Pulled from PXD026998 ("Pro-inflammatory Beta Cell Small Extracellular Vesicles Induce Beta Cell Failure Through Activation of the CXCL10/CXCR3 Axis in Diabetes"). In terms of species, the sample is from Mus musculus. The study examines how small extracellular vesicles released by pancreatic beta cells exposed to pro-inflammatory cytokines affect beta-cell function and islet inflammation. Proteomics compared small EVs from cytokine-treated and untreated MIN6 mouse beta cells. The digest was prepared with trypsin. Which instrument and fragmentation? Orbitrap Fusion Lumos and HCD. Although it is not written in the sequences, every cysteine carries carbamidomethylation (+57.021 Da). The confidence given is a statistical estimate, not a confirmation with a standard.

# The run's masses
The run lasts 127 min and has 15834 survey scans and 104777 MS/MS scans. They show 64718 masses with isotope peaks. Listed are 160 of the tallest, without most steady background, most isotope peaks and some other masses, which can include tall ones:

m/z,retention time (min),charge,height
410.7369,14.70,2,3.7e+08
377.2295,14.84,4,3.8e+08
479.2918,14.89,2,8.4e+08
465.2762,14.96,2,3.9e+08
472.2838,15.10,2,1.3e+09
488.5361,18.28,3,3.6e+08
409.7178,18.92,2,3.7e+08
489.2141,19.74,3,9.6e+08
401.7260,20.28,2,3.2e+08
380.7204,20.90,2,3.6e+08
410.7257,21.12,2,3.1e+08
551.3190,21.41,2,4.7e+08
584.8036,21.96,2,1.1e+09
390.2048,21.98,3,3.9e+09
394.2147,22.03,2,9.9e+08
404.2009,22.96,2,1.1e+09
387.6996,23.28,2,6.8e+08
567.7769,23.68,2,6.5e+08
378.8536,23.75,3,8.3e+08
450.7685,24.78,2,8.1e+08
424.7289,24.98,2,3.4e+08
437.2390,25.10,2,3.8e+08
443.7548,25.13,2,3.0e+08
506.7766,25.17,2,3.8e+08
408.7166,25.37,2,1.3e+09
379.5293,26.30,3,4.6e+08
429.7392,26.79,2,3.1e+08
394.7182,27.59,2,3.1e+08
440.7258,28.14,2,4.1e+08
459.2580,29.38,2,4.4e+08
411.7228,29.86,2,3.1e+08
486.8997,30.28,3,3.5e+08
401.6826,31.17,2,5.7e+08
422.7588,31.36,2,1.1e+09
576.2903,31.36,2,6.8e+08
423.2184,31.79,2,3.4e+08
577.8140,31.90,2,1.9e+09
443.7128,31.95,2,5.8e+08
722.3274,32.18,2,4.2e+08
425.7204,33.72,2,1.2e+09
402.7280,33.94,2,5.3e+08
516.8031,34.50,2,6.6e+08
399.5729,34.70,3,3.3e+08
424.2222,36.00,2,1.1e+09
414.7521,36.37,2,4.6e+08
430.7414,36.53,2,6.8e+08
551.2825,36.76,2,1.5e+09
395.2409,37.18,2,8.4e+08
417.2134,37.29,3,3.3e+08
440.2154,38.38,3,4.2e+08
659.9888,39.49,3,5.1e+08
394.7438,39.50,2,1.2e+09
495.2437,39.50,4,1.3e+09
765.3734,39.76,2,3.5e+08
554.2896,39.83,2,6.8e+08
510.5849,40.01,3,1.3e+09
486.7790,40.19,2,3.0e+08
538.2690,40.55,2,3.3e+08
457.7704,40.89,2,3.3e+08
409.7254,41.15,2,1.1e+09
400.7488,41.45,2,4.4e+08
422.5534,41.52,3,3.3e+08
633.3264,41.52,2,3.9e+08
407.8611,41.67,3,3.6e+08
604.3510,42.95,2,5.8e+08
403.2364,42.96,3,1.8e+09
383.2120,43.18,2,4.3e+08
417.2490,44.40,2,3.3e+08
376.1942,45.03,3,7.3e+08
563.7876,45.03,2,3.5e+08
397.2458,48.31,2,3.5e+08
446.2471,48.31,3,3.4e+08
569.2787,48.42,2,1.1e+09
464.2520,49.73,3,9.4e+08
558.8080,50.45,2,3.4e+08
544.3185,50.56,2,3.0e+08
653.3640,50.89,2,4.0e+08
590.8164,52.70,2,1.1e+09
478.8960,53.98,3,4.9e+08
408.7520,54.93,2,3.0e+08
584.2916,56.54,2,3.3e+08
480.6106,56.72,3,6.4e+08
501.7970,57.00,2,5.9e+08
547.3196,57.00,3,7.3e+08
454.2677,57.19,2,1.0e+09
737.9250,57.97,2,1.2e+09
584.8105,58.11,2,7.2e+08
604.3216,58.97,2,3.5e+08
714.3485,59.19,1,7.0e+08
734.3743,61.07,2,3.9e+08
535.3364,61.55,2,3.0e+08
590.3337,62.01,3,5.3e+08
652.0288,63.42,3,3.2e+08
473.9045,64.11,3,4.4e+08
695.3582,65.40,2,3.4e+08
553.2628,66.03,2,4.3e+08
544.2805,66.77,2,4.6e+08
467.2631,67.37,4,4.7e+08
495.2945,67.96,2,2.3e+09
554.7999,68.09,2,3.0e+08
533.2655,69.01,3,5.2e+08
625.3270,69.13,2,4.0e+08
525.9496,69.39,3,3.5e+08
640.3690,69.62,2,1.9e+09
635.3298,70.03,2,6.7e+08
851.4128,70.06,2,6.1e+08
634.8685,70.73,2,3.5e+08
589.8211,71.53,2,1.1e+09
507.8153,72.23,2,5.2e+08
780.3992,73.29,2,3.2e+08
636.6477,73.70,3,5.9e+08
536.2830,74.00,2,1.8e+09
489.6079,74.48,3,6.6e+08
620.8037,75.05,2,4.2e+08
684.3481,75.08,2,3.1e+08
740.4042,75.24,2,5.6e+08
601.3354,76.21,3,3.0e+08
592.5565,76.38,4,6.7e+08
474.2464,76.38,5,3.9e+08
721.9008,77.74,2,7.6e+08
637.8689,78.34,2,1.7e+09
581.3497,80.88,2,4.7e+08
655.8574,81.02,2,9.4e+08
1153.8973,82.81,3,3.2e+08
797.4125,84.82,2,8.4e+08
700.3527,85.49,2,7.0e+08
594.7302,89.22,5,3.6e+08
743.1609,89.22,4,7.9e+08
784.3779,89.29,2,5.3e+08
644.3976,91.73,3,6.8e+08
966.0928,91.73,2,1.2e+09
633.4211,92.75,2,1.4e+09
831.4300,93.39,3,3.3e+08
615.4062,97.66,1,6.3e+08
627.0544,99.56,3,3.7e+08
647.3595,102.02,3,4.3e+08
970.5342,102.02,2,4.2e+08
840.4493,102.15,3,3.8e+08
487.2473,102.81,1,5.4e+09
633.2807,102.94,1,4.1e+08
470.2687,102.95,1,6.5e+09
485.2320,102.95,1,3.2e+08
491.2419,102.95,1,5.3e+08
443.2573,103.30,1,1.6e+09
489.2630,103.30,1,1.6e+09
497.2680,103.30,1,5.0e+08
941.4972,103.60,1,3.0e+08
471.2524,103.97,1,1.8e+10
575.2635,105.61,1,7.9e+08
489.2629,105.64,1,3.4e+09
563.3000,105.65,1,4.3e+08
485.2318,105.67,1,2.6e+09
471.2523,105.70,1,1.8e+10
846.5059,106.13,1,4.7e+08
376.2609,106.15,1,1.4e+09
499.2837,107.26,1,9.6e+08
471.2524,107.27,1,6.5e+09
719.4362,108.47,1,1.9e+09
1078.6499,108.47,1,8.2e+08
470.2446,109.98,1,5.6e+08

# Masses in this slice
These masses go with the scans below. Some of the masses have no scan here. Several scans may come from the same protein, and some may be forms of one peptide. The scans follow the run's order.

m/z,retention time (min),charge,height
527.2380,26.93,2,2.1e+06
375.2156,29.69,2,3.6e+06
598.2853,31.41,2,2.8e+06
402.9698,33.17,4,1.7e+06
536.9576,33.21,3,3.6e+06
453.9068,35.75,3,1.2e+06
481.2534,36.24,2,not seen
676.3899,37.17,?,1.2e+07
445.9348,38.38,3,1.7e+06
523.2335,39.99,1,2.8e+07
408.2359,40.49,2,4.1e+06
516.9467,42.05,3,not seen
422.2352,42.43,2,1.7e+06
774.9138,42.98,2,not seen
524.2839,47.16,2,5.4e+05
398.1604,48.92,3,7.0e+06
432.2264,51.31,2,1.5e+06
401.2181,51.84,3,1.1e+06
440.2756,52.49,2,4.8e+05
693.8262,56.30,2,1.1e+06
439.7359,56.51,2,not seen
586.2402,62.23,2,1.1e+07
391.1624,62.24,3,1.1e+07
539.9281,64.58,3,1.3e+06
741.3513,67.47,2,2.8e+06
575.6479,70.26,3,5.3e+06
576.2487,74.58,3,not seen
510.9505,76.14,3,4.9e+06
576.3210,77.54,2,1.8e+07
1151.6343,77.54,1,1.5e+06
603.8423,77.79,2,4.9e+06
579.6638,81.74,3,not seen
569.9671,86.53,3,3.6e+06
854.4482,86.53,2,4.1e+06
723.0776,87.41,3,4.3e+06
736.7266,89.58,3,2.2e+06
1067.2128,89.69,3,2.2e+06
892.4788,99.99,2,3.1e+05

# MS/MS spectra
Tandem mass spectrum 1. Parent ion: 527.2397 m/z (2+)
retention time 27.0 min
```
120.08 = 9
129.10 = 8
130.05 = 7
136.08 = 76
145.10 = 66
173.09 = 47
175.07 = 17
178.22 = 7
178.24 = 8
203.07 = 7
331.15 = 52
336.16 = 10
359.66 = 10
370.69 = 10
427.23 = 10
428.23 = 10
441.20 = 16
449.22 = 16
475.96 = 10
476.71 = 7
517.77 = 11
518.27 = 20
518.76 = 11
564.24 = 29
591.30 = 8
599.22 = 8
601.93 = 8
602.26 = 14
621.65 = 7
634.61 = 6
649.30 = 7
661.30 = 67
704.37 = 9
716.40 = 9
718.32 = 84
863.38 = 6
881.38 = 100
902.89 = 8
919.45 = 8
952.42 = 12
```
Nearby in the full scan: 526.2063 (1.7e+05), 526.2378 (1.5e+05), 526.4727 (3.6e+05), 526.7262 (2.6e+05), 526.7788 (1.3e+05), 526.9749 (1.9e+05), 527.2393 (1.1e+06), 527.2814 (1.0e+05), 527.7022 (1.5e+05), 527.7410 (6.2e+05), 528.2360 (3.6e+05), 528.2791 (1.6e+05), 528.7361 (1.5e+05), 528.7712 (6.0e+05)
Peptide candidates:
- TAYGPN[+0.9840]GMNK (confidence 99%)
From: T-complex protein 1 subunit theta (Cct8, P42932)
Peak annotations: y_8 881.38, y_7 718.32, Imm-Y 136.08, y_6 661.30, a_2 145.10, y_6++ 331.15, b_2 173.09, y_5 564.24, y_4 449.22, y_8++ 441.20, y_9 952.42, b_3 336.16, y_7++ 359.66, y_1-H2O 129.10, y_9++ 476.71

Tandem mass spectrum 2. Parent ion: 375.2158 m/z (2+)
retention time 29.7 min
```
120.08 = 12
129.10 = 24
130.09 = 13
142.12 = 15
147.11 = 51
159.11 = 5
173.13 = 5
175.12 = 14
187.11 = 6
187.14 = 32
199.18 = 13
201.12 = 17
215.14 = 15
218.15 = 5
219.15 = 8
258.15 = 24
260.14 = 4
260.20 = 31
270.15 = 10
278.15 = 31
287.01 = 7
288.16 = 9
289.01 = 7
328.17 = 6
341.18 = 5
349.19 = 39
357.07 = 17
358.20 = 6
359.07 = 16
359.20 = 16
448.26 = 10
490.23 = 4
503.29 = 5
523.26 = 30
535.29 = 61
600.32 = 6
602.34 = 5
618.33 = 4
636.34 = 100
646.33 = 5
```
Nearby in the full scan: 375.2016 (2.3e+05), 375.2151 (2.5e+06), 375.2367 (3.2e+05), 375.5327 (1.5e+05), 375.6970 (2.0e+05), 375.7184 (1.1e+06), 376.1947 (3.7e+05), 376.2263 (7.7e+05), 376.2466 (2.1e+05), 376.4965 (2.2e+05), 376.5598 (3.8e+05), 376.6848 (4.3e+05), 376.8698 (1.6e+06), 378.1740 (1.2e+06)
Peptide candidates:
- ITSVAMK (confidence 99%)
From: Extracellular serine/threonine protein kinase FAM20C (Fam20c, Q5MJS3)
Peak annotations: y_6 636.34, y_5 535.29, y_1 147.11, y_3 349.19, a_2 187.14, y_2 278.15, int. SVA 258.15, y_1-H2O 129.10, int. TSVA 359.20, b_2 215.14, y_1-NH3 130.09, int. TSV-H2O 270.15, y_4 448.26, int. TSV 288.16, int. SV 187.11, int. SV-CO 159.11, y_6-H2O 618.33, y_2-H2O 260.14

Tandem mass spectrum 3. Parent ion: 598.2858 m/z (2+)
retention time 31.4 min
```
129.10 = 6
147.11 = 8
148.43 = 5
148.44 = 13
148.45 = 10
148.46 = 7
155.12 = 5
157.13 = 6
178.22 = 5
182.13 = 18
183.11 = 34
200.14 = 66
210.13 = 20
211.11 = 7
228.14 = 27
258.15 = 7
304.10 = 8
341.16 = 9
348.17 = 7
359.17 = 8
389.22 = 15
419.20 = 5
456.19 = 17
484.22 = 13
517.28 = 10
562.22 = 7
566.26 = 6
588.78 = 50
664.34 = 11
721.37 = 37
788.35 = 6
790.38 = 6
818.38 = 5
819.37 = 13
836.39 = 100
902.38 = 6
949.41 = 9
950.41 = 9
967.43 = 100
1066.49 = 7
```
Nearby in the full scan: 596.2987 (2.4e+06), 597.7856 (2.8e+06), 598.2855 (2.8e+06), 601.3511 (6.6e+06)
Peptide candidates: no peptide assigned

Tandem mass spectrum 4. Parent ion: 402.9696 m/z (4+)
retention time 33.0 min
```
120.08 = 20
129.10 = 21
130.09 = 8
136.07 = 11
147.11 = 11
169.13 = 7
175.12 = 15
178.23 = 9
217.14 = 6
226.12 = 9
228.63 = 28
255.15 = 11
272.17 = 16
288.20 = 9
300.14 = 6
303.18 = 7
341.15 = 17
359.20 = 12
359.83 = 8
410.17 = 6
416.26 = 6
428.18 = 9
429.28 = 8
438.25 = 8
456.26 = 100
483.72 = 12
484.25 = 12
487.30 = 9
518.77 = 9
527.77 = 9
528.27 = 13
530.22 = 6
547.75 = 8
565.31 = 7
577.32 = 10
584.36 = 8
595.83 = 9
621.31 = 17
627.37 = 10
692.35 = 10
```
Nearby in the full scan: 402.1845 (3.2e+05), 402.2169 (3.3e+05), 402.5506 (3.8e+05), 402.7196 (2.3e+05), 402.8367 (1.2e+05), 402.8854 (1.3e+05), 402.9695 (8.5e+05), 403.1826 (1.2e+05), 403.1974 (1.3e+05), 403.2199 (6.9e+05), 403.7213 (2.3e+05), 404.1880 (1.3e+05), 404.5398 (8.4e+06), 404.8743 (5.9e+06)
Peptide candidates:
- KAKPAMPQDSVPSPR (confidence 99%)
From: ATP-citrate synthase (Acly, Q3V117)
Peak annotations: y_4 456.26, y_4++ 228.63, int. PQD 341.15, y_2 272.17, y_1 175.12, y_3 359.20, b_9++ 484.25, y_2-NH3 255.15, b_6 627.37, int. PQ 226.12, b_10++ 527.77, b_10-H2O++ 518.77, int. PQDS 428.18, y_4-H2O 438.25, int. PAM 300.14

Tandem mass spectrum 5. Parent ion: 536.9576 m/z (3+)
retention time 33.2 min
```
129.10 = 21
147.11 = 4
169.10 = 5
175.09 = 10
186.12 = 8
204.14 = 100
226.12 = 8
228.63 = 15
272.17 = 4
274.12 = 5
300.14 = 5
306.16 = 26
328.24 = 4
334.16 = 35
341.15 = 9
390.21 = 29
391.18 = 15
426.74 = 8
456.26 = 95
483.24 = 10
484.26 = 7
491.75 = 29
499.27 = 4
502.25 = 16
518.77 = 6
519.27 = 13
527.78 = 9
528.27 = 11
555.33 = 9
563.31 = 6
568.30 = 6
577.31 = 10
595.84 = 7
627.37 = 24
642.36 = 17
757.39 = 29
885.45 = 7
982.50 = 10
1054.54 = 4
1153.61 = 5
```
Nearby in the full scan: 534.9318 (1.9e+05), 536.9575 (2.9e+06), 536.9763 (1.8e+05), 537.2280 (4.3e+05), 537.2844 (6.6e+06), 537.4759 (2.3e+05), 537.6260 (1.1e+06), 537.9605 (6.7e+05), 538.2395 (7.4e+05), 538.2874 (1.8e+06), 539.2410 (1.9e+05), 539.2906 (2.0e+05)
Same neutral mass as scan 4, at another charge and at about the same time. Shared peaks include scan 4's b_6, b_9++, b_10++, y_2, y_4 and y_4++.
Peptide candidates:
- KAKPAMPQDSVPSPR (confidence 99%)
From: ATP-citrate synthase (Acly, Q3V117)
Peak annotations: y_4 456.26, y_9++ 491.75, y_7 757.39, b_6 627.37, y_6 642.36, y_4++ 228.63, b_10++ 13C 528.27, y_9 982.50, b_11++ 577.31, y_9-NH3++ 483.24, b_10++ 527.78, int. PQD 341.15, y_5 555.33, int. PQ 226.12, b_8++ 426.74, y_8 885.45, b_9++ 484.26, b_10-H2O++ 518.77, b_11-H2O++ 568.30, int. PAM 300.14, int. PA 169.10, b_11 1153.61, y_2 272.17, b_3 328.24, b_10 1054.54

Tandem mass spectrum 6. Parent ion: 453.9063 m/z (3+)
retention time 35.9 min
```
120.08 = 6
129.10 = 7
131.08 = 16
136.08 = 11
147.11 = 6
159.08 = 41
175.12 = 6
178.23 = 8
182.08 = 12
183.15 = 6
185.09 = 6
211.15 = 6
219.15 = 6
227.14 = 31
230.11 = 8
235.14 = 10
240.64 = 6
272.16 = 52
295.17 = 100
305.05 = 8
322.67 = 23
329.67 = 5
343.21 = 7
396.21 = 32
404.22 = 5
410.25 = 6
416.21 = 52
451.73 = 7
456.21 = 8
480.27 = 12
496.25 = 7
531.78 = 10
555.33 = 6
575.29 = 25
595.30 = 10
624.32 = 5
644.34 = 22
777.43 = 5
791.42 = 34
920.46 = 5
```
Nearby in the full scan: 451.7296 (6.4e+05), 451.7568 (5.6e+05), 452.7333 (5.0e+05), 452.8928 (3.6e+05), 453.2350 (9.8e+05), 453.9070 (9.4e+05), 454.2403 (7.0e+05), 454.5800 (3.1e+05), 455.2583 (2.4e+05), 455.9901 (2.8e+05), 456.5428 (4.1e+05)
Peptide candidates:
- LPSAAEPVDHAPR (confidence 99%)
From: Extracellular serine/threonine protein kinase FAM20C (Fam20c, Q5MJS3)
Peak annotations: y_12+++ 416.21, y_7 791.42, y_7++ 396.21, y_11++ 575.29, y_4 480.27, y_5 595.30, y_10++ 531.78, int. SAA 230.11, y_8-H2O++ 451.73, y_3 343.21, y_9++ 496.25, y_1 175.12, b_2 211.15, y_4++ 240.64, a_2 183.15, y_8 920.46

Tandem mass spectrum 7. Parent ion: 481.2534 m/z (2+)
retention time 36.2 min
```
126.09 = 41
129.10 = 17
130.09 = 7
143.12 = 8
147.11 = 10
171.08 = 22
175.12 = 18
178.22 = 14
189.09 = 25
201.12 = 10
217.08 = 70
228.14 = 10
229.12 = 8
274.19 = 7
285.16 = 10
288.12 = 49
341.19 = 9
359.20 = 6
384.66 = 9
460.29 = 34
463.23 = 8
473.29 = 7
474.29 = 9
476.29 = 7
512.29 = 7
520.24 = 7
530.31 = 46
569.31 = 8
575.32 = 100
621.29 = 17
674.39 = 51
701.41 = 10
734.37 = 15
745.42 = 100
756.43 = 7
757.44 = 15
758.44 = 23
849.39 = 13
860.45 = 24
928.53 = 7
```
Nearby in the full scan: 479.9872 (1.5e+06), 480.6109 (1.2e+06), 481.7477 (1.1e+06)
Peptide candidates:
- TDAVDSVVR (confidence 99%)
From: Staphylococcal nuclease domain-containing protein 1 (Snd1, Q78PY7)
Peak annotations: y_5 575.32, y_7 745.42, b_2 217.08, y_6 674.39, b_3 288.12, y_4 460.29, a_2 189.09, y_8 860.45, y_1 175.12, y_2 274.19

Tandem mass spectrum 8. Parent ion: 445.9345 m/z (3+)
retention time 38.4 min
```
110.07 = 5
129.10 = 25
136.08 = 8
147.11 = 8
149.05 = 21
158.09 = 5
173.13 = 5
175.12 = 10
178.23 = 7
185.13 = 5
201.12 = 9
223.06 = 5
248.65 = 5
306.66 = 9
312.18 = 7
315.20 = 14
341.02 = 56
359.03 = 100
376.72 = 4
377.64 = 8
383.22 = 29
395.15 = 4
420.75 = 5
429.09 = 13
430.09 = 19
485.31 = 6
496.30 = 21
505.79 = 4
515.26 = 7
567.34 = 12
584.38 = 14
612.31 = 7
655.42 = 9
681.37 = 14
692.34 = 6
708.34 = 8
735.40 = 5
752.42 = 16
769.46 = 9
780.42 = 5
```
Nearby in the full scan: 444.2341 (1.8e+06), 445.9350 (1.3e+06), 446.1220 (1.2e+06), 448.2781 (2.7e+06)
Peptide candidates:
- KVVTGVANALAHR (confidence 99%)
Peak annotations: y_3 383.22, y_4 496.30, y_7 752.42, y_6 681.37, b_6 584.38, y_5 567.34, y_1 175.12, b_7 655.42, b_8 769.46, y_2 312.18, b_5 485.31, y_4++ 248.65, y_1-NH3 158.09, Imm-H 110.07, y_7-NH3 735.40, b_9++ 420.75, y_7++ 376.72

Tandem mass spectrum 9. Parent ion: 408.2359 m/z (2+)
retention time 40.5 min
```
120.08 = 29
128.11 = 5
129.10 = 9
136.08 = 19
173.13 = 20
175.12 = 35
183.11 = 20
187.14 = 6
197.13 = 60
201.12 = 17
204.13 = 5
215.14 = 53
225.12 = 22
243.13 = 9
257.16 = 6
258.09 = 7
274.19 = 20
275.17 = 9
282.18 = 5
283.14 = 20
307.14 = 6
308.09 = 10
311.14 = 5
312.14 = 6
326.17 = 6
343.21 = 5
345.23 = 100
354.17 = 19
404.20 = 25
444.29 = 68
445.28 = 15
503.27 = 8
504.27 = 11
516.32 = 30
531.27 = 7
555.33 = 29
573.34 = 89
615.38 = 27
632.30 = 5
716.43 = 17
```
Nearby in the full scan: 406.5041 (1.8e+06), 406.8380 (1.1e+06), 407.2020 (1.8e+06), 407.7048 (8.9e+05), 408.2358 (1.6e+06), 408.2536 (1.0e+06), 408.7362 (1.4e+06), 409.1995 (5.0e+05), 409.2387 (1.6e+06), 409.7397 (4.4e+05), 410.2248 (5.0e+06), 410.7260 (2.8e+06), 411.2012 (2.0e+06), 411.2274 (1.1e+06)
Peptide candidates:
- ELEVAVR (confidence 99%)
From: Plasma alpha-L-fucosidase (Fuca2, Q99KR8)
Peak annotations: y_3 345.23, y_5 573.34, y_4 444.29, a_2 215.14, y_1 175.12, y_5-H2O 555.33, b_2-H2O 225.12, y_2 274.19, b_3-H2O 354.17, b_2 243.13, y_2-NH3 257.16

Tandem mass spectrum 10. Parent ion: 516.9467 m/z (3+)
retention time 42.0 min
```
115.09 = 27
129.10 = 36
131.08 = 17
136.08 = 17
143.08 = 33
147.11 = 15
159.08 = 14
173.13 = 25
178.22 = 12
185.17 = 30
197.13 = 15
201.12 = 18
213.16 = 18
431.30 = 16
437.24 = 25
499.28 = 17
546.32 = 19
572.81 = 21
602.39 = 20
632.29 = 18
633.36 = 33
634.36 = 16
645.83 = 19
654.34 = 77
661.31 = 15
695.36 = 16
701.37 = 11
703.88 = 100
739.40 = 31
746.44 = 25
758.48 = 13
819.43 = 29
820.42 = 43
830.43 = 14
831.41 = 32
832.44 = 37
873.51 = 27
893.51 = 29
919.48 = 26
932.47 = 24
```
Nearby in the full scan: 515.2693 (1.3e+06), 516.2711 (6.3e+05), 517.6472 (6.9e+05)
Peptide candidates:
- AAVYNHFISDGVKK (confidence 99%)
Peak annotations: y_12++ 703.88, y_11++ 654.34, y_1-H2O 129.10, y_6 633.36, b_2 143.08, y_13++ 739.40, y_8 893.51, a_2 115.09, int. IS-CO 173.13, y_7 746.44, y_10++ 572.81, y_5 546.32, y_11-NH3++ 645.83, int. IS 201.12, Imm-Y 136.08, y_4 431.30, y_12-NH3++ 695.36, y_1 147.11

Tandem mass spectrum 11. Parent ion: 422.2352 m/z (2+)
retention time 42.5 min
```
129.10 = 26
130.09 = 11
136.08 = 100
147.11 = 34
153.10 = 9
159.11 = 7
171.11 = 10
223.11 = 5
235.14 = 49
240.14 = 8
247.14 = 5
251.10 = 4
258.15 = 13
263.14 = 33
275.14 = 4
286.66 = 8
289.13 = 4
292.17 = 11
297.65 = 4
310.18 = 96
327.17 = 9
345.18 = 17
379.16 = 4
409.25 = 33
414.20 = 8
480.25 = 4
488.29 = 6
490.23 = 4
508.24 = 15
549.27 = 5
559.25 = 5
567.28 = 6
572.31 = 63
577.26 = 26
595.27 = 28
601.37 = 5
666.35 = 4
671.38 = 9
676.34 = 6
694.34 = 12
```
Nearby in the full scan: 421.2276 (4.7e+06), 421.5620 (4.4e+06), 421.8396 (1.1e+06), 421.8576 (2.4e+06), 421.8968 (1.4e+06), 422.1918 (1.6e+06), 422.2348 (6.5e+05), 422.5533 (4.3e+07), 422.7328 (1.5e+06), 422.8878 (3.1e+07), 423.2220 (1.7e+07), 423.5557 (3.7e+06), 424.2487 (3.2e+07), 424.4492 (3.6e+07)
Peptide candidates:
- YVVFTSK (confidence 75%)
From: Plasma alpha-L-fucosidase (Fuca2, Q99KR8), if the peptide is right
Peak annotations: Imm-Y 136.08, a_2 235.14, y_1 147.11, b_2 263.14, y_1-H2O 129.10, y_1-NH3 130.09
Apparently also in the isolation window: KESYSVYVYK, 3+, precursor 422.55. Ions: b_2 258.15, y_2 310.18, b_3 345.18, y_3 409.25, b_4 508.24, y_4 572.31, b_5 595.27, y_5 671.38, b_6 694.34

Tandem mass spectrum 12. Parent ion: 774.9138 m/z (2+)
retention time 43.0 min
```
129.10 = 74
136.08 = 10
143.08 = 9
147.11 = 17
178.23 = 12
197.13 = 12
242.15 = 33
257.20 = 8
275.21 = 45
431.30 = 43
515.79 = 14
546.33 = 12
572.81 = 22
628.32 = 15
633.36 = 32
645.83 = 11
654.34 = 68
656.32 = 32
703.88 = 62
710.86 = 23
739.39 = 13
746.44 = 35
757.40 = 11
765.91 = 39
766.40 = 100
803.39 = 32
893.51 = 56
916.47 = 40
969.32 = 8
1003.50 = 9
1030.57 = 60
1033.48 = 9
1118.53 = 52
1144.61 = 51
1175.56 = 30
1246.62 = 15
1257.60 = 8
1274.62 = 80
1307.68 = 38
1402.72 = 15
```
The same neutral mass as scan 10, at another charge. Recurring here: that scan's y_5, y_6, y_7, y_8, y_10++, y_11++, y_12++ and y_13++.
Peptide candidates:
- AAVYNHFISDGVKK (confidence 99%)
Peak annotations: precursor-NH3++ 766.40, b_12 1274.62, y_1-H2O 129.10, y_11++ 654.34, y_12++ 703.88, y_9 1030.57, y_8 893.51, b_10 1118.53, y_10 1144.61, y_2 275.21, y_4 431.30, b_8 916.47, precursor-H2O++ 765.91, y_11 1307.68, y_7 746.44, b_3 242.15, b_6 656.32, b_7 803.39, y_6 633.36, b_11 1175.56, y_10++ 572.81, y_1 147.11, a_12 1246.62, b_13 1402.72, a_6 628.32, y_9++ 515.79, y_13++ 739.39, y_5 546.33, y_11-NH3++ 645.83, Imm-Y 136.08, b_2 143.08, b_9 1003.50, b_12-NH3 1257.60, y_2-H2O 257.20

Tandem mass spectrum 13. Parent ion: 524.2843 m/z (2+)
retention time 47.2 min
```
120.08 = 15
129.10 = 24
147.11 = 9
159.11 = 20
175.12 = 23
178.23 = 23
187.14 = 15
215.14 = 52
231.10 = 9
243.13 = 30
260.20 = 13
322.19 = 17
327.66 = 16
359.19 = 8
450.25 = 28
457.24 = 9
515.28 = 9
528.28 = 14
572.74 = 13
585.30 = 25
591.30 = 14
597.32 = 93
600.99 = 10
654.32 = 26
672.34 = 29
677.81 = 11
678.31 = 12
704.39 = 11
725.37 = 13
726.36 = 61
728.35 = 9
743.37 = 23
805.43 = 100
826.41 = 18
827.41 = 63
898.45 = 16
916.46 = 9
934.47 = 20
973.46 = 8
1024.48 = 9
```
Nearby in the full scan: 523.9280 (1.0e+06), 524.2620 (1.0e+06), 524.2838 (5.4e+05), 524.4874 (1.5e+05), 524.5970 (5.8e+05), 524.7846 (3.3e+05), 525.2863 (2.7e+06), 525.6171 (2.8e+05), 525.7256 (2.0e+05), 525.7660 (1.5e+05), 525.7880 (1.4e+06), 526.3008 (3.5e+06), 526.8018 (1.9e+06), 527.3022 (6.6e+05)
Peptide candidates:
- LETLESDIK (confidence 99%)
From: Phosphatidylinositol 4-phosphate 3-kinase C2 domain-containing subunit alpha (Pik3c2a, Q61194)
Peak annotations: y_7 805.43, a_2 215.14, b_2 243.13, y_1-H2O 129.10, y_8 934.47, y_5 591.30, y_2 260.20, y_6 704.39, y_1 147.11, y_8-H2O 916.46, precursor-H2O++ 515.28

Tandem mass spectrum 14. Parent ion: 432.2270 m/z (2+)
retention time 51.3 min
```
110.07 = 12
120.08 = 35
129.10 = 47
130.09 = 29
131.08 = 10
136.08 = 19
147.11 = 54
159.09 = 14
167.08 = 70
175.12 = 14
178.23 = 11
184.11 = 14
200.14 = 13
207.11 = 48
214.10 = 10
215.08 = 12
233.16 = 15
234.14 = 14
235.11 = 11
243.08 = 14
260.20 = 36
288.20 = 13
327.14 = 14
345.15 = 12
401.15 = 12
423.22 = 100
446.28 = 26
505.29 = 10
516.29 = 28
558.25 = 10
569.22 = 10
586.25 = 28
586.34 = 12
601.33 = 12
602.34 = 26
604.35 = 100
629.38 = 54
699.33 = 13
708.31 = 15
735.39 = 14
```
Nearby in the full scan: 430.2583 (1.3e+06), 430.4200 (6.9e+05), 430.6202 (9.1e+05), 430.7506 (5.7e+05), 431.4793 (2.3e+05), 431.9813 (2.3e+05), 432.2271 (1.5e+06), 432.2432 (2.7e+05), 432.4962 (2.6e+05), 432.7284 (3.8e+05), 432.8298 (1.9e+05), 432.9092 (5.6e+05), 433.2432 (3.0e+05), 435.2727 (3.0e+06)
Peptide candidates:
- QMGTWLK (confidence 99%)
From: Plasma alpha-L-fucosidase (Fuca2, Q99KR8)
Peak annotations: y_5 604.35, precursor-H2O++ 423.22, y_1 147.11, y_1-H2O 129.10, y_2 260.20, y_1-NH3 130.09, b_5-H2O 586.25, y_3 446.28, b_2-NH3 243.08, y_6 735.39, int. GTW-H2O 327.14, Imm-W 159.09, b_6-H2O 699.33, int. GTW 345.15, b_4-NH3 401.15, y_5-H2O 586.34

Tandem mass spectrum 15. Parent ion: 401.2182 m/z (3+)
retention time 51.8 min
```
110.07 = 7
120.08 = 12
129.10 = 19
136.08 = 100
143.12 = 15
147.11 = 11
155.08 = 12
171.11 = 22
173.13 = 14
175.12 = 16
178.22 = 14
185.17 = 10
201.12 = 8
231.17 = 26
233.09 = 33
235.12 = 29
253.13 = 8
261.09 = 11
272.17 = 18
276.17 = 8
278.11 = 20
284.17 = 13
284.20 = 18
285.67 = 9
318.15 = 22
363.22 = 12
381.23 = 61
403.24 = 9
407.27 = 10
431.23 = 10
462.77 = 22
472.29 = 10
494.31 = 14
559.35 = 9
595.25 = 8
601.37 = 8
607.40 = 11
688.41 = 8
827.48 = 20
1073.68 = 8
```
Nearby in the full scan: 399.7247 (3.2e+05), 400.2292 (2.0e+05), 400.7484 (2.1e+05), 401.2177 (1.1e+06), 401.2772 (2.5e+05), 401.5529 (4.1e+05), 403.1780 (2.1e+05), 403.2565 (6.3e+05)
Peptide candidates:
- YNPGYLLPHK (confidence 99%)
From: Plasma alpha-L-fucosidase (Fuca2, Q99KR8)
Peak annotations: Imm-Y 136.08, y_3 381.23, int. PH 235.12, int. PGY 318.15, y_8++ 462.77, b_2 278.11, y_7 827.48, y_1-H2O 129.10, y_4 494.31, y_2 284.17, y_3-H2O 363.22, int. PG 155.08, y_1 147.11, y_5 607.40, b_2-NH3 261.09, int. PGYL 431.23, b_5 595.25, Imm-H 110.07

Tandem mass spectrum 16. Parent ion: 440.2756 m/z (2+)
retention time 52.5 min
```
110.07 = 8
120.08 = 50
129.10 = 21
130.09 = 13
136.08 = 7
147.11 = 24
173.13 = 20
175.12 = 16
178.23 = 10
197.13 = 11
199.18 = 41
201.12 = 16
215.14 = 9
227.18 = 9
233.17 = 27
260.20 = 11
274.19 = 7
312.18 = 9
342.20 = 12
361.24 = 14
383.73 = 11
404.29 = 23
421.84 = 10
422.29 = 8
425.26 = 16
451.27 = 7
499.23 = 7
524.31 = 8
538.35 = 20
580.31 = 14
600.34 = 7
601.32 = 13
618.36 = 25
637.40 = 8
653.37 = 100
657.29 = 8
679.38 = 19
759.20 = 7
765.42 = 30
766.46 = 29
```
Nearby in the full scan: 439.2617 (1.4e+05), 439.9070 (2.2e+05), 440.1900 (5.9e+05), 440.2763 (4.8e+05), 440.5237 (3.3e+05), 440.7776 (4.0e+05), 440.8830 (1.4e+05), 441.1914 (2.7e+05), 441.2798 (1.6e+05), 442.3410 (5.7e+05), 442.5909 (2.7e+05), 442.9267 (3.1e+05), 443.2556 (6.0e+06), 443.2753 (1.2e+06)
Peptide candidates:
- LLDIIHR (confidence 50%)
- LLDILHR (confidence 50%)
From: Phosphatidylinositol 4-phosphate 3-kinase C2 domain-containing subunit alpha (Pik3c2a, Q61194)
Peak annotations for the leading candidate: y_5 653.37, a_2 199.18, y_6 766.46, y_4 538.35, y_3 425.26, y_1 175.12, b_3 342.20, y_6++ 383.73, y_2 312.18, b_2 227.18, Imm-H 110.07

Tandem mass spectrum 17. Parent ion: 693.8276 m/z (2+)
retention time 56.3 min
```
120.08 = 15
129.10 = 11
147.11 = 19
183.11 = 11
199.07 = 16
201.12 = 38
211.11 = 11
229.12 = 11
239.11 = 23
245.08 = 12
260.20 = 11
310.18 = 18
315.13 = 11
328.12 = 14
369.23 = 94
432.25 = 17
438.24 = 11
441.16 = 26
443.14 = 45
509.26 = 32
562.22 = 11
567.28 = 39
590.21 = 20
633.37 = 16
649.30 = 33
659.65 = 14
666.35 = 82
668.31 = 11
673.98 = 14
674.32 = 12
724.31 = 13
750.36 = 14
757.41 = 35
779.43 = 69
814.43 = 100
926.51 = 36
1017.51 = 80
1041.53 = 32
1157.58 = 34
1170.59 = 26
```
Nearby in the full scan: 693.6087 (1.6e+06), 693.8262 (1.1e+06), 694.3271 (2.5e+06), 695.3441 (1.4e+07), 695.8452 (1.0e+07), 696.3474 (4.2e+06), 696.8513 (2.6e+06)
Peptide candidates:
- ESEDFIVEQYK (confidence 99%)
From: DNA replication licensing factor MCM6 (Mcm6, P97311)
Peak annotations: y_5 666.35, y_6 779.43, b_4-H2O 443.14, y_4 567.28, y_7 926.51, y_8 1041.53, y_9 1170.59, b_5-H2O 590.21, y_1 147.11, y_2 310.18, b_2-H2O 199.07, Imm-F 120.08, b_3-H2O 328.12, y_1-H2O 129.10, y_3 438.24

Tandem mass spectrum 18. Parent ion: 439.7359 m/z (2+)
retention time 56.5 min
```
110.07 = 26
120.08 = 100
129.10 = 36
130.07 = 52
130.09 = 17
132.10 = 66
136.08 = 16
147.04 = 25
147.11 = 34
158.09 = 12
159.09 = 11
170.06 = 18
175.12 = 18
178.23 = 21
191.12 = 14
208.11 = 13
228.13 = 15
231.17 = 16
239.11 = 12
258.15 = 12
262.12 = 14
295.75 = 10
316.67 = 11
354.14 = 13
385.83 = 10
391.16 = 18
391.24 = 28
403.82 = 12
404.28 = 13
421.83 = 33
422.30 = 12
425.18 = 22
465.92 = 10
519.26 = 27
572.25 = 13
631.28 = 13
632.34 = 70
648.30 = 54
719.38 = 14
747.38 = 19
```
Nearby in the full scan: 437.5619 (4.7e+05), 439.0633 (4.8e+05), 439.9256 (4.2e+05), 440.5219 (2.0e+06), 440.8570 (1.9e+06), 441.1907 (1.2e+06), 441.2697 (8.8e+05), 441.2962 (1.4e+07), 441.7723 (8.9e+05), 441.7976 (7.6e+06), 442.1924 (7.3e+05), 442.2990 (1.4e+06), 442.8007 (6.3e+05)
Peptide candidates:
- KENFEVL (confidence 90%)
Peak annotations: Imm-F 120.08, y_1 132.10, b_5 648.30, b_4 519.26, b_6 747.38, int. ENF 391.16, y_2 231.17, b_5-NH3 631.28, b_2 258.15

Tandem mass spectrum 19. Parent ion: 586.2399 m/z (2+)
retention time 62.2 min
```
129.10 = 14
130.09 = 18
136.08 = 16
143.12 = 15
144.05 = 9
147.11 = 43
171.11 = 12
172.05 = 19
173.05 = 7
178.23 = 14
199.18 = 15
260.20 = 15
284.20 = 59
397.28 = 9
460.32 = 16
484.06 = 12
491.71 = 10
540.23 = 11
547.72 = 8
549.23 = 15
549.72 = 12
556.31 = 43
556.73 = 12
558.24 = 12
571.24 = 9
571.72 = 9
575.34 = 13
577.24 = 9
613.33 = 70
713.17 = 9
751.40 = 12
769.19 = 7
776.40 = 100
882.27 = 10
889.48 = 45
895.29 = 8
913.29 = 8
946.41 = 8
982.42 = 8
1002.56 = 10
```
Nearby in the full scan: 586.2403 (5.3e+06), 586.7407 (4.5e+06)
Peptide candidates:
- GDEELDSLIK, carrying an iron(III) ion in place of three protons (+52.911 Da) at an undetermined site (confidence 90%)
From: Histone H2A.Z (H2az1, P0C0S6) (or a close relative)
Peak annotations: y_1 147.11, y_1-NH3 130.09, y_4 460.32, y_2 260.20, y_1-H2O 129.10, y_5 575.34, b_4 484.06, precursor-H2O++ 577.24, b_2 173.05

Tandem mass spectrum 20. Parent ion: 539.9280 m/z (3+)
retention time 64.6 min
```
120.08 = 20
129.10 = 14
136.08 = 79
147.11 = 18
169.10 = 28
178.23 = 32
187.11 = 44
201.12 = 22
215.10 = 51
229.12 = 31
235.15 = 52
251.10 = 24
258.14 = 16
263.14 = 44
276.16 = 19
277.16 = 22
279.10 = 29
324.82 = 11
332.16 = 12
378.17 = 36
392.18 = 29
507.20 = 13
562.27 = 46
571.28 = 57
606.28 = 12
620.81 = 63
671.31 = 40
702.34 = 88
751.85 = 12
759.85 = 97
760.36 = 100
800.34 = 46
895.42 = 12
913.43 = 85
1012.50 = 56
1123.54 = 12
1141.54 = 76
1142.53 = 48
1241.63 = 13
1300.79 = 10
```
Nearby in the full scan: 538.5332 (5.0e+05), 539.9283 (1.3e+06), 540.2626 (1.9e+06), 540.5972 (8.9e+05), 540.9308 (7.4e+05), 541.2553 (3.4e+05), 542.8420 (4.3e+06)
Peptide candidates:
- VDYVEVLEHEEEK (confidence 99%)
From: Phosphatidylinositol 4-phosphate 3-kinase C2 domain-containing subunit alpha (Pik3c2a, Q61194)
Peak annotations: y_12++ 13C 760.36, y_12++ 759.85, y_11++ 702.34, y_7 913.43, Imm-Y 136.08, y_9 1141.54, y_10++ 620.81, y_9++ 571.28, y_8 1012.50, int. YV-CO 235.15, b_2 215.10, y_6 800.34, y_9-H2O++ 562.27, int. YV 263.14, a_2 187.11, y_5 671.31, b_3 378.17, int. VE 229.12, int. DY 279.10, int. YVE 392.18, int. DY-CO 251.10, int. VE-CO 201.12, y_2 276.16, y_1 147.11, y_2-H2O 258.14, y_1-H2O 129.10, y_7-H2O 895.42, b_5 606.28, y_9-H2O 1123.54

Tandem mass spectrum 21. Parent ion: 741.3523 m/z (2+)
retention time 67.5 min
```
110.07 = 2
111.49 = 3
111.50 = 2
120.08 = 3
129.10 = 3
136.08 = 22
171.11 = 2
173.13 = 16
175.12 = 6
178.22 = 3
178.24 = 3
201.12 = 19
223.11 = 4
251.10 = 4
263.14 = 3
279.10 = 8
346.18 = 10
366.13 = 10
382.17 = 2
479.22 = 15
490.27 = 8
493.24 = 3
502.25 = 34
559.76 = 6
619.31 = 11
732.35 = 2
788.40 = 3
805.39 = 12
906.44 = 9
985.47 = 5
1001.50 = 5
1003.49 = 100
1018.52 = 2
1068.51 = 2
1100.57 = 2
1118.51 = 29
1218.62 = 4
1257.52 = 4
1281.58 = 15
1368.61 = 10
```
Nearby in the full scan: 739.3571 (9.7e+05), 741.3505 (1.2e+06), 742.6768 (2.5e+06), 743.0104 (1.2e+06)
Peptide candidates:
- LSYDPTWESLDR (confidence 99%)
From: Plasma alpha-L-fucosidase (Fuca2, Q99KR8)
Peak annotations: y_8 1003.49, y_8++ 502.25, y_9 1118.51, Imm-Y 136.08, b_2 201.12, a_2 173.13, y_10 1281.58, b_4 479.22, y_6 805.39, y_5 619.31, y_11 1368.61, b_3-H2O 346.18, int. SYD 366.13, y_7 906.44, int. YD 279.10, y_4 490.27, y_9++ 559.76, y_1 175.12, y_8-H2O 985.47, int. SY-CO 223.11, int. SY 251.10, y_8-H2O++ 493.24, precursor-H2O++ 732.35

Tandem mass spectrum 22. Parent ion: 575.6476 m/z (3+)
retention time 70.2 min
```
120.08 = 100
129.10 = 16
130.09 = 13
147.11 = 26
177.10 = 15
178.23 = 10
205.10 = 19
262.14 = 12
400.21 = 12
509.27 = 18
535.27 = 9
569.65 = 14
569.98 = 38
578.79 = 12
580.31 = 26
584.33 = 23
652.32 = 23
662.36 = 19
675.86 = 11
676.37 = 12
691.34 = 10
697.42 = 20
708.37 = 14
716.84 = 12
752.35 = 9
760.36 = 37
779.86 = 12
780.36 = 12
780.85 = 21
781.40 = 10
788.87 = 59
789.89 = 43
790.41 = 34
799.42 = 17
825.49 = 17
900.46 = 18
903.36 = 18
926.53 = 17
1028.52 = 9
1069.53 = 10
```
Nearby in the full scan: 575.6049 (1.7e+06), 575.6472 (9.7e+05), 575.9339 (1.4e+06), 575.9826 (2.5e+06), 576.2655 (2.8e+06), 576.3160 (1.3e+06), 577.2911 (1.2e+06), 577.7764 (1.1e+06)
Peptide candidates:
- RQWLLQTHWTLDK (confidence 99%)
Peak annotations: precursor-NH3+++ 569.98, y_1 147.11, b_4 584.33, b_5 697.42, y_5 662.36, y_7 900.46, b_7 926.53, y_6 799.42, b_6 825.49, y_1-H2O 129.10, precursor-H2O+++ 569.65, y_1-NH3 130.09, y_6++ 400.21, b_10++ 13C 676.37, y_2 262.14, b_10++ 675.86, y_6-H2O 781.40, y_8 1028.52

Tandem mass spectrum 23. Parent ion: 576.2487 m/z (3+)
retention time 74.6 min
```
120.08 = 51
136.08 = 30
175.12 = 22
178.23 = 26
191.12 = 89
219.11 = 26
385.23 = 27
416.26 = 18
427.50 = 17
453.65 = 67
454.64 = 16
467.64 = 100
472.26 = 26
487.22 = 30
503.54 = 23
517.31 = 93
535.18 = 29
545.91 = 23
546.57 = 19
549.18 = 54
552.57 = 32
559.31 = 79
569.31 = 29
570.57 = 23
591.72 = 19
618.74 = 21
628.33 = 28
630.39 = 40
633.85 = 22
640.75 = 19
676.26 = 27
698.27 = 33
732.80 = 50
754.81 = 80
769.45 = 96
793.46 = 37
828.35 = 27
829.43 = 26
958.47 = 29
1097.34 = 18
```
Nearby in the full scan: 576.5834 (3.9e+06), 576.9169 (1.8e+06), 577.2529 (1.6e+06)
Peptide candidates:
- AFLDCCEYITQLR with a calcium ion in place of two protons (+37.947 Da); the site is not settled (confidence 90%)
Peak annotations: y_4 517.31, a_2 191.12, y_11++ 754.81, int. LDCC 549.18, Imm-F 120.08, y_5 630.39, y_6 793.46, y_10++ 698.27, y_12+++ 552.57, Imm-Y 136.08, y_12++ 828.35, b_2 219.11, y_11+++ 503.54, precursor-NH3+++ 570.57, y_1 175.12, y_9++ 640.75, y_3 416.26, b_8 1097.34

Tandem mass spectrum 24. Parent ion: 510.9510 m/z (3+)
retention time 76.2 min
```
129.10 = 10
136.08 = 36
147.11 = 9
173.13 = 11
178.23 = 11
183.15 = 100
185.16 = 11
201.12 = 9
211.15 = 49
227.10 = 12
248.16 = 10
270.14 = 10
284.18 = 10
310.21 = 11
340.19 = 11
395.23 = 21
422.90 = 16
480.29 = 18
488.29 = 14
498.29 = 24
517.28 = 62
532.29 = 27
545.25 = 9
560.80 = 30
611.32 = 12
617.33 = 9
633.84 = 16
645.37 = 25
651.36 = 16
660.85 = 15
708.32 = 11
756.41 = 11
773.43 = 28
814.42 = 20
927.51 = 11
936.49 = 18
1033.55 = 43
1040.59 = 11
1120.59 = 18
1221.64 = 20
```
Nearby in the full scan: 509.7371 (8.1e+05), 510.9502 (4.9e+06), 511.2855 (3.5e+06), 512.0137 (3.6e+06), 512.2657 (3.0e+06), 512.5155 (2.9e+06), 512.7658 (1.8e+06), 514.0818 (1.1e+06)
Peptide candidates:
- PIVTSPYQIHFTK (confidence 99%)
Peak annotations: a_2 183.15, y_8++ 517.28, b_2 211.15, y_8 1033.55, Imm-Y 136.08, y_9++ 560.80, y_6 773.43, y_4 532.29, y_5 645.37, b_5 498.29, y_3 395.23, y_10 1221.64, y_7 936.49, y_9 1120.59, b_5-H2O 480.29, y_11++ 660.85, y_10++ 611.32, b_3 310.21, y_6-NH3 756.41, int. VT-CO 173.13, y_1-H2O 129.10, y_2 248.16, y_1 147.11, int. VT 201.12

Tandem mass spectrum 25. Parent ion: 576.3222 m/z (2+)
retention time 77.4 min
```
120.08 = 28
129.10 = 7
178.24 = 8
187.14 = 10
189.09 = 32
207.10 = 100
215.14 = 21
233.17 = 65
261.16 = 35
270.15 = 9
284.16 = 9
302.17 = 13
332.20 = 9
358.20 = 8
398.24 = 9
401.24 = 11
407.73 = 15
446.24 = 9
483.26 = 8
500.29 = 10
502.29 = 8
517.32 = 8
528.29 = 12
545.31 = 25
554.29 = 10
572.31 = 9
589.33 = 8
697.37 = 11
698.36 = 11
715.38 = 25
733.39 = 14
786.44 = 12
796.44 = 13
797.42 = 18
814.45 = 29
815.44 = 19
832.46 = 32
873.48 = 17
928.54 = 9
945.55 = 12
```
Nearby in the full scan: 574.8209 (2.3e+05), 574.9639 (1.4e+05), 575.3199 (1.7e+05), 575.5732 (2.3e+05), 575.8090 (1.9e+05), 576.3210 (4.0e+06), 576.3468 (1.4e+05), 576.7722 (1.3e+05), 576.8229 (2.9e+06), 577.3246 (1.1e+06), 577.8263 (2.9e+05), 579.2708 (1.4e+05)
Peptide candidates:
- FLANVSTVLTS (confidence 99%)
Peak annotations: y_2 207.10, a_2 233.17, b_2 261.16, b_8 832.46, y_2-H2O 189.09, b_8-H2O 814.45, Imm-F 120.08, b_7-H2O 715.38, b_5 545.31, int. LT 215.14, b_8-NH3 815.44, y_9-H2O 873.48, b_7 733.39, y_3-H2O 302.17, b_9 945.55, b_5-NH3 528.29, y_4-H2O 401.24, int. LT-CO 187.14, b_4 446.24, b_3 332.20, int. LANV 398.24, a_5 517.32, y_5-H2O 502.29, y_6-H2O 589.33

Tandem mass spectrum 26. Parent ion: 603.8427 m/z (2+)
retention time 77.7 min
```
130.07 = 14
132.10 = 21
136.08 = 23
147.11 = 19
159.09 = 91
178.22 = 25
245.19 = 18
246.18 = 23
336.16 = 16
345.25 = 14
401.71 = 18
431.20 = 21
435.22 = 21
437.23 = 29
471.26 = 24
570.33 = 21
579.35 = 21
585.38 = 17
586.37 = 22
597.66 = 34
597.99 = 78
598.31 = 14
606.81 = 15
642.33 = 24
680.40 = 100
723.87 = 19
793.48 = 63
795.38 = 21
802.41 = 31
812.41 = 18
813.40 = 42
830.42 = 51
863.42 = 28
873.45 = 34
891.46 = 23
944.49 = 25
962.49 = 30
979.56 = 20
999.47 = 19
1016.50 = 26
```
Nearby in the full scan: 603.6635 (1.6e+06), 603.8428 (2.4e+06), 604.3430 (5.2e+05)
Peptide candidates:
- VGATAAVYSAAIL (confidence 99%)
From: Histone H2A.Z (H2az1, P0C0S6) (or a close relative)
Peak annotations: b_10-H2O 873.45, b_9-H2O 802.41, b_11 962.49, b_11-H2O 944.49, b_6 471.26, b_10 891.46, Imm-Y 136.08, b_7 570.33, y_1 132.10, y_2 245.19

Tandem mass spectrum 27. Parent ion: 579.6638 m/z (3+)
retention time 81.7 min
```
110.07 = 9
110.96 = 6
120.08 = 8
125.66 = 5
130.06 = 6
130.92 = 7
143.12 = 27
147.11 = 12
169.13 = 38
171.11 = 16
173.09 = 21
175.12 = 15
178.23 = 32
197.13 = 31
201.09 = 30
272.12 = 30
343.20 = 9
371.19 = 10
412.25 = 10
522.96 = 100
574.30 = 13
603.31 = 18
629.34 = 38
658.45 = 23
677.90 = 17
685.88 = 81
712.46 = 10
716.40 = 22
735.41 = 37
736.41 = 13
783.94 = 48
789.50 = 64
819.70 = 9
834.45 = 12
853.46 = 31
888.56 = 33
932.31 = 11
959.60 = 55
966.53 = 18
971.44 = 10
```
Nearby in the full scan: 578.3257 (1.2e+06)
Peptide candidates:
- VAPVLYQLHLEALDR (confidence 99%)
From: Extracellular serine/threonine protein kinase FAM20C (Fam20c, Q5MJS3)
Peak annotations: y_13+++ 522.96, y_11++ 685.88, y_13++ 783.94, y_10++ 629.34, y_12++ 735.41, y_7 853.46, a_2 143.12, y_6 716.40, y_5 603.31, y_8 966.53, b_2 171.11, y_1 175.12, Imm-H 110.07
Apparently also in the isolation window: AEAVMAILLTK, 2+, precursor 580.34. Ions: y_1 147.11, b_2 201.09, b_3 272.12, y_6 658.45, y_7 789.50, y_8 888.56, y_9 959.60

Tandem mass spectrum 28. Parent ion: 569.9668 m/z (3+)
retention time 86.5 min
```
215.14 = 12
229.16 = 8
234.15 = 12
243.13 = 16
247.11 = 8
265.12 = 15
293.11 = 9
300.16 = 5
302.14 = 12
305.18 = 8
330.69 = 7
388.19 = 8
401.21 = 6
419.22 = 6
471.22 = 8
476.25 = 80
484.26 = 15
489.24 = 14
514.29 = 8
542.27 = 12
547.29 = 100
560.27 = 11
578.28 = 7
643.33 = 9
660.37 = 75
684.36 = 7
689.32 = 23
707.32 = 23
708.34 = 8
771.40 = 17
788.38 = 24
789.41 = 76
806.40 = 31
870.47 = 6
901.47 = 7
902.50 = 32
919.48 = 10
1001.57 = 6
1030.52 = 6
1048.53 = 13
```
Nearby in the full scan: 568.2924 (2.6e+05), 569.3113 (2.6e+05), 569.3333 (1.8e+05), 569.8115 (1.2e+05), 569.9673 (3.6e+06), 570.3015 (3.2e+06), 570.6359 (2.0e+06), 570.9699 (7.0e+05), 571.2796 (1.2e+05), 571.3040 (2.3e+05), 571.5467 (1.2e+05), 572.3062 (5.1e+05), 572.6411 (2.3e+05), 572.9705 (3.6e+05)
Peptide candidates:
- EYLTAEVLELAGNASK (confidence 99%)
From: Histone H2A.Z (H2az1, P0C0S6) (or a close relative)
Peak annotations: y_6 547.29, y_5 476.25, y_8 789.41, y_7 660.37, y_9 902.50, b_7 806.40, b_7-H2O 788.38, b_6 707.32, b_6-H2O 689.32, y_8-H2O 771.40, int. LE 243.13, a_2 265.12, b_4-H2O 489.24, b_9 1048.53, int. LT 215.14, int. TAE 302.14, y_2 234.15, b_5-H2O 560.27, b_8 919.48, b_2 293.11, y_3 305.18, b_3-H2O 388.19, y_7++ 330.69, b_8-H2O 901.47, b_5 578.28, y_10 1001.57, y_4 419.22, b_9-H2O 1030.52, int. AEV 300.16

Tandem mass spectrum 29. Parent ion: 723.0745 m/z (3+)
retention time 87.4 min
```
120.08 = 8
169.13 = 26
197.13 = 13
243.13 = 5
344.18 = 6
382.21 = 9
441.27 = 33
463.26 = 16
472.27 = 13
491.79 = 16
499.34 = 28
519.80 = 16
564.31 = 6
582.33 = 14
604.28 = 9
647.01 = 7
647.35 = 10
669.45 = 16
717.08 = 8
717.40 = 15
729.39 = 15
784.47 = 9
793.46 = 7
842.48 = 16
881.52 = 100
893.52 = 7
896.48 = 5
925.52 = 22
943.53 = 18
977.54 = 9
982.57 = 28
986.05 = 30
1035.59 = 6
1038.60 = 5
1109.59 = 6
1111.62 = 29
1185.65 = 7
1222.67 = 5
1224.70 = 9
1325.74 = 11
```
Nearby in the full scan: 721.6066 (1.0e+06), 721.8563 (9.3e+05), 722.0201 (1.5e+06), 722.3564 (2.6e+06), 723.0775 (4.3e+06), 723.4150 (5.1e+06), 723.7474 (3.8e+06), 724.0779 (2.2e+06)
Peptide candidates:
- PVGQTVFITIETPDGIPVKR (confidence 99%)
Peak annotations: y_8 881.52, y_8++ 441.27, y_18++ 986.05, y_10 1111.62, y_9 982.57, y_4 499.34, a_2 169.13, b_9-H2O 925.52, b_9 943.53, y_6 669.45, b_8 842.48, y_9++ 491.79, precursor-NH3+++ 717.40, b_7 729.39, b_6 582.33, b_2 197.13, y_12 1325.74, y_18-NH3++ 977.54, y_7 784.47, b_4 382.21, y_11 1224.70, Imm-F 120.08, precursor-H2O+++ 717.08, y_14++ 793.46, b_11 1185.65, y_16++ 893.52, b_6-H2O 564.31, int. TIE 344.18, y_19++ 1035.59, b_10-H2O 1038.60, int. IE 243.13

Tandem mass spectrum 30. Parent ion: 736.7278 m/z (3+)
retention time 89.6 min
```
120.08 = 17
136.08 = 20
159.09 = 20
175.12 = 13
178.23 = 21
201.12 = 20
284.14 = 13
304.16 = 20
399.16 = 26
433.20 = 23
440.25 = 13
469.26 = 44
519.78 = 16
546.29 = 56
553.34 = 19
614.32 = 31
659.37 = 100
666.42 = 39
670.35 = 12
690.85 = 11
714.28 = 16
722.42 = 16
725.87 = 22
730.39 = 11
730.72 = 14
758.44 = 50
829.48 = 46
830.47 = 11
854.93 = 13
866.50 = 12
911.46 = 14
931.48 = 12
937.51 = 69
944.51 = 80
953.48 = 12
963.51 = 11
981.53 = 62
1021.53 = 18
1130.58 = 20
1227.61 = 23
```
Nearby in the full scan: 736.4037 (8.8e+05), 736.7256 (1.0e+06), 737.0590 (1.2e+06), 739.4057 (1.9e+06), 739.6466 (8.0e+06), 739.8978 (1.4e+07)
Peptide candidates:
- KDPVLLAEDPWDAVLLEER (confidence 99%)
From: Phosphatidylinositol 4-phosphate 3-kinase C2 domain-containing subunit alpha (Pik3c2a, Q61194)
Peak annotations: y_5 659.37, y_8 944.51, b_9 981.53, y_4 546.29, y_6 758.44, y_7 829.48, b_6 666.42, y_10++ 614.32, int. DPW 399.16, y_3 433.20, b_13++ 725.87, y_2 304.16, y_9 1130.58, Imm-W 159.09, b_5 553.34, precursor-H2O+++ 730.72, y_1 175.12, b_4 440.25, int. PW 284.14, b_8 866.50, b_9-H2O 963.51

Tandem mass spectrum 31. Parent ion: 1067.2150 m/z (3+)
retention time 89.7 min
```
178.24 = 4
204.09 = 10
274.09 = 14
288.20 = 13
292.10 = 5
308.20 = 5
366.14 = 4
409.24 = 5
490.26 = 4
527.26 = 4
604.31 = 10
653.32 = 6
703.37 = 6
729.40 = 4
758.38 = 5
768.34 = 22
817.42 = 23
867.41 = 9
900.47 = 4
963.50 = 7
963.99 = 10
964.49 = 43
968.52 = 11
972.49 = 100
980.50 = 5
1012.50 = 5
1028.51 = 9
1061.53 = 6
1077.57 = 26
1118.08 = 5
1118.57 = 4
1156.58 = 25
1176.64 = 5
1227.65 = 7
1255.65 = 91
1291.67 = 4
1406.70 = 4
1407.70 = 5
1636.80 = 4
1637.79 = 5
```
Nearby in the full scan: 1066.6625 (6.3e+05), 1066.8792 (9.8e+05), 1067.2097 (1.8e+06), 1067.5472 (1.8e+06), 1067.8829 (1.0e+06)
Peptide candidates:
- LFEHPLYQGAVPPLTEDDVLFNVNSDIR with an M+1 precursor (confidence 99%)
From: Extracellular serine/threonine protein kinase FAM20C (Fam20c, Q5MJS3)
Peak annotations: y_17++ 972.49, b_11 1255.65, y_8 964.49, y_9 1077.57, b_10 1156.58, y_7 817.42, y_2 288.20, y_17-NH3++ 963.99, y_5 604.31, b_8 1028.51, y_17-H2O++ 963.50, a_11 1227.65, int. PPLTED 653.32, b_19++ 1061.53, y_6 703.37, y_10 1176.64, int. PPLT 409.24, int. PPL 308.20, b_20++ 1118.08, y_12 13C 1407.70, y_14 13C 1637.79, b_7 900.47, y_12 1406.70, b_4 527.26, y_4 490.26, y_11 1291.67, y_14 1636.80

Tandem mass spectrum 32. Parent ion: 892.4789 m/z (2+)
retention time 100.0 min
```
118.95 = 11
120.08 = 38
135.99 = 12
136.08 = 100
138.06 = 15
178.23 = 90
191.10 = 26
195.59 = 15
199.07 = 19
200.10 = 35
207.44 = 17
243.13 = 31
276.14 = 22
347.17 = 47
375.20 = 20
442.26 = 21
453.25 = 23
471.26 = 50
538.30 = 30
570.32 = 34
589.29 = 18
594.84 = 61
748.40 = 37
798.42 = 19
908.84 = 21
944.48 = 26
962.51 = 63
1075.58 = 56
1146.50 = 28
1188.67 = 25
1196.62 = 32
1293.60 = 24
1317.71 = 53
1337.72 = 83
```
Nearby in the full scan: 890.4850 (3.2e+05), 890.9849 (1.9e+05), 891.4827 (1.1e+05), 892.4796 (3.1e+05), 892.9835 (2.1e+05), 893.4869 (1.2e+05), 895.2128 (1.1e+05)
Against scan 26, this peptide measures about 577.27 Da heavier. Recurring here: that scan's b_6, b_7 and b_11.
Peptide candidates:
- VGATAAVYSAAILEYLTA (confidence 90%)
From: Histone H2A.Z (H2az1, P0C0S6) (or a close relative)
Peak annotations: Imm-Y 136.08, b_11 962.51, b_12 1075.58, b_14 1317.71, b_6 471.26, b_7 570.32, y_11-H2O 1196.62, int. LE 243.13, b_11-H2O 944.48, y_2 191.10, b_13 1188.67, b_6-H2O 453.25

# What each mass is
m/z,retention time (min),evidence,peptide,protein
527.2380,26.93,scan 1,TAYGPN[+0.9840]GMNK,Cct8
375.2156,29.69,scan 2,ITSVAMK,Fam20c
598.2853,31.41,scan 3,unassigned,-
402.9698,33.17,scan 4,KAKPAMPQDSVPSPR,Acly
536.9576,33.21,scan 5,KAKPAMPQDSVPSPR,Acly
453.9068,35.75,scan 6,LPSAAEPVDHAPR,Fam20c
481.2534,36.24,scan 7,TDAVDSVVR,Snd1
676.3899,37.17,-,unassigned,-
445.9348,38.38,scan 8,KVVTGVANALAHR,-
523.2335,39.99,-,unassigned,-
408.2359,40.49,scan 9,ELEVAVR,Fuca2
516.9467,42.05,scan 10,AAVYNHFISDGVKK,-
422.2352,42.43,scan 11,YVVFTSK (uncertain),"Fuca2, if the peptide is right"
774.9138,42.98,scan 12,AAVYNHFISDGVKK,-
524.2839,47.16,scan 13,LETLESDIK,Pik3c2a
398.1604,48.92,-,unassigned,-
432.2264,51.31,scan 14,QMGTWLK,Fuca2
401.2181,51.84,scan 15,YNPGYLLPHK,Fuca2
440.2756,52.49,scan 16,LLDIIHR (I or L uncertain),Pik3c2a
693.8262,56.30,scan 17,ESEDFIVEQYK,Mcm6
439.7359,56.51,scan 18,KENFEVL,-
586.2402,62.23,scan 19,"GDEELDSLIK plus an iron(III) ion in place of three protons (+52.911 Da), site not determined",H2az1 (or a close relative)
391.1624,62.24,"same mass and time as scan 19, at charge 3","GDEELDSLIK plus an iron(III) ion in place of three protons (+52.911 Da), site not determined",H2az1 (or a close relative)
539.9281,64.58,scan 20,VDYVEVLEHEEEK,Pik3c2a
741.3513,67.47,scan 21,LSYDPTWESLDR,Fuca2
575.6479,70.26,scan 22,RQWLLQTHWTLDK,-
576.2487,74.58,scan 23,"AFLDCCEYITQLR plus a calcium ion in place of two protons (+37.947 Da), site not determined",-
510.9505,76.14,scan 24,PIVTSPYQIHFTK,-
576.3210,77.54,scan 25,FLANVSTVLTS,-
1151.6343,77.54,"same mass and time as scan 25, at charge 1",FLANVSTVLTS,-
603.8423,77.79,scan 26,VGATAAVYSAAIL,H2az1 (or a close relative)
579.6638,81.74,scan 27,VAPVLYQLHLEALDR,Fam20c
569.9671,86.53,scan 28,EYLTAEVLELAGNASK,H2az1 (or a close relative)
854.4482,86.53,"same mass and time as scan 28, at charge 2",EYLTAEVLELAGNASK,H2az1 (or a close relative)
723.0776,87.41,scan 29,PVGQTVFITIETPDGIPVKR,-
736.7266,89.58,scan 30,KDPVLLAEDPWDAVLLEER,Pik3c2a
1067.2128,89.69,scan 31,LFEHPLYQGAVPPLTEDDVLFNVNSDIR with an M+1 precursor,Fam20c
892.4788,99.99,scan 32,VGATAAVYSAAILEYLTA,H2az1 (or a close relative)

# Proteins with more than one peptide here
- Scans 2, 6, 27 and 31: 4 peptides of Extracellular serine/threonine protein kinase FAM20C (Fam20c, Q5MJS3). These scans cover residues 105-117, 159-186, 253-259 and 529-543 of its 579 residues.
- Scans 9, 14, 15 and 21: 4 peptides of Plasma alpha-L-fucosidase (Fuca2, Q99KR8). These scans cover residues 26-37, 158-164, 275-284 and 349-355 of its 461 residues. Scan 11 may belong here too.
- Scans 13, 16, 20 and 30: 4 peptides of Phosphatidylinositol 4-phosphate 3-kinase C2 domain-containing subunit alpha (Pik3c2a, Q61194). These scans cover residues 283-314, 864-872 and 875-881 of its 1686 residues.
- Scans 19, 26, 28 and 32: 4 peptides of Histone H2A.Z (H2az1, P0C0S6). These scans cover residues 47-75 and 93-102 of its 128 residues. Each could also come from a close relative.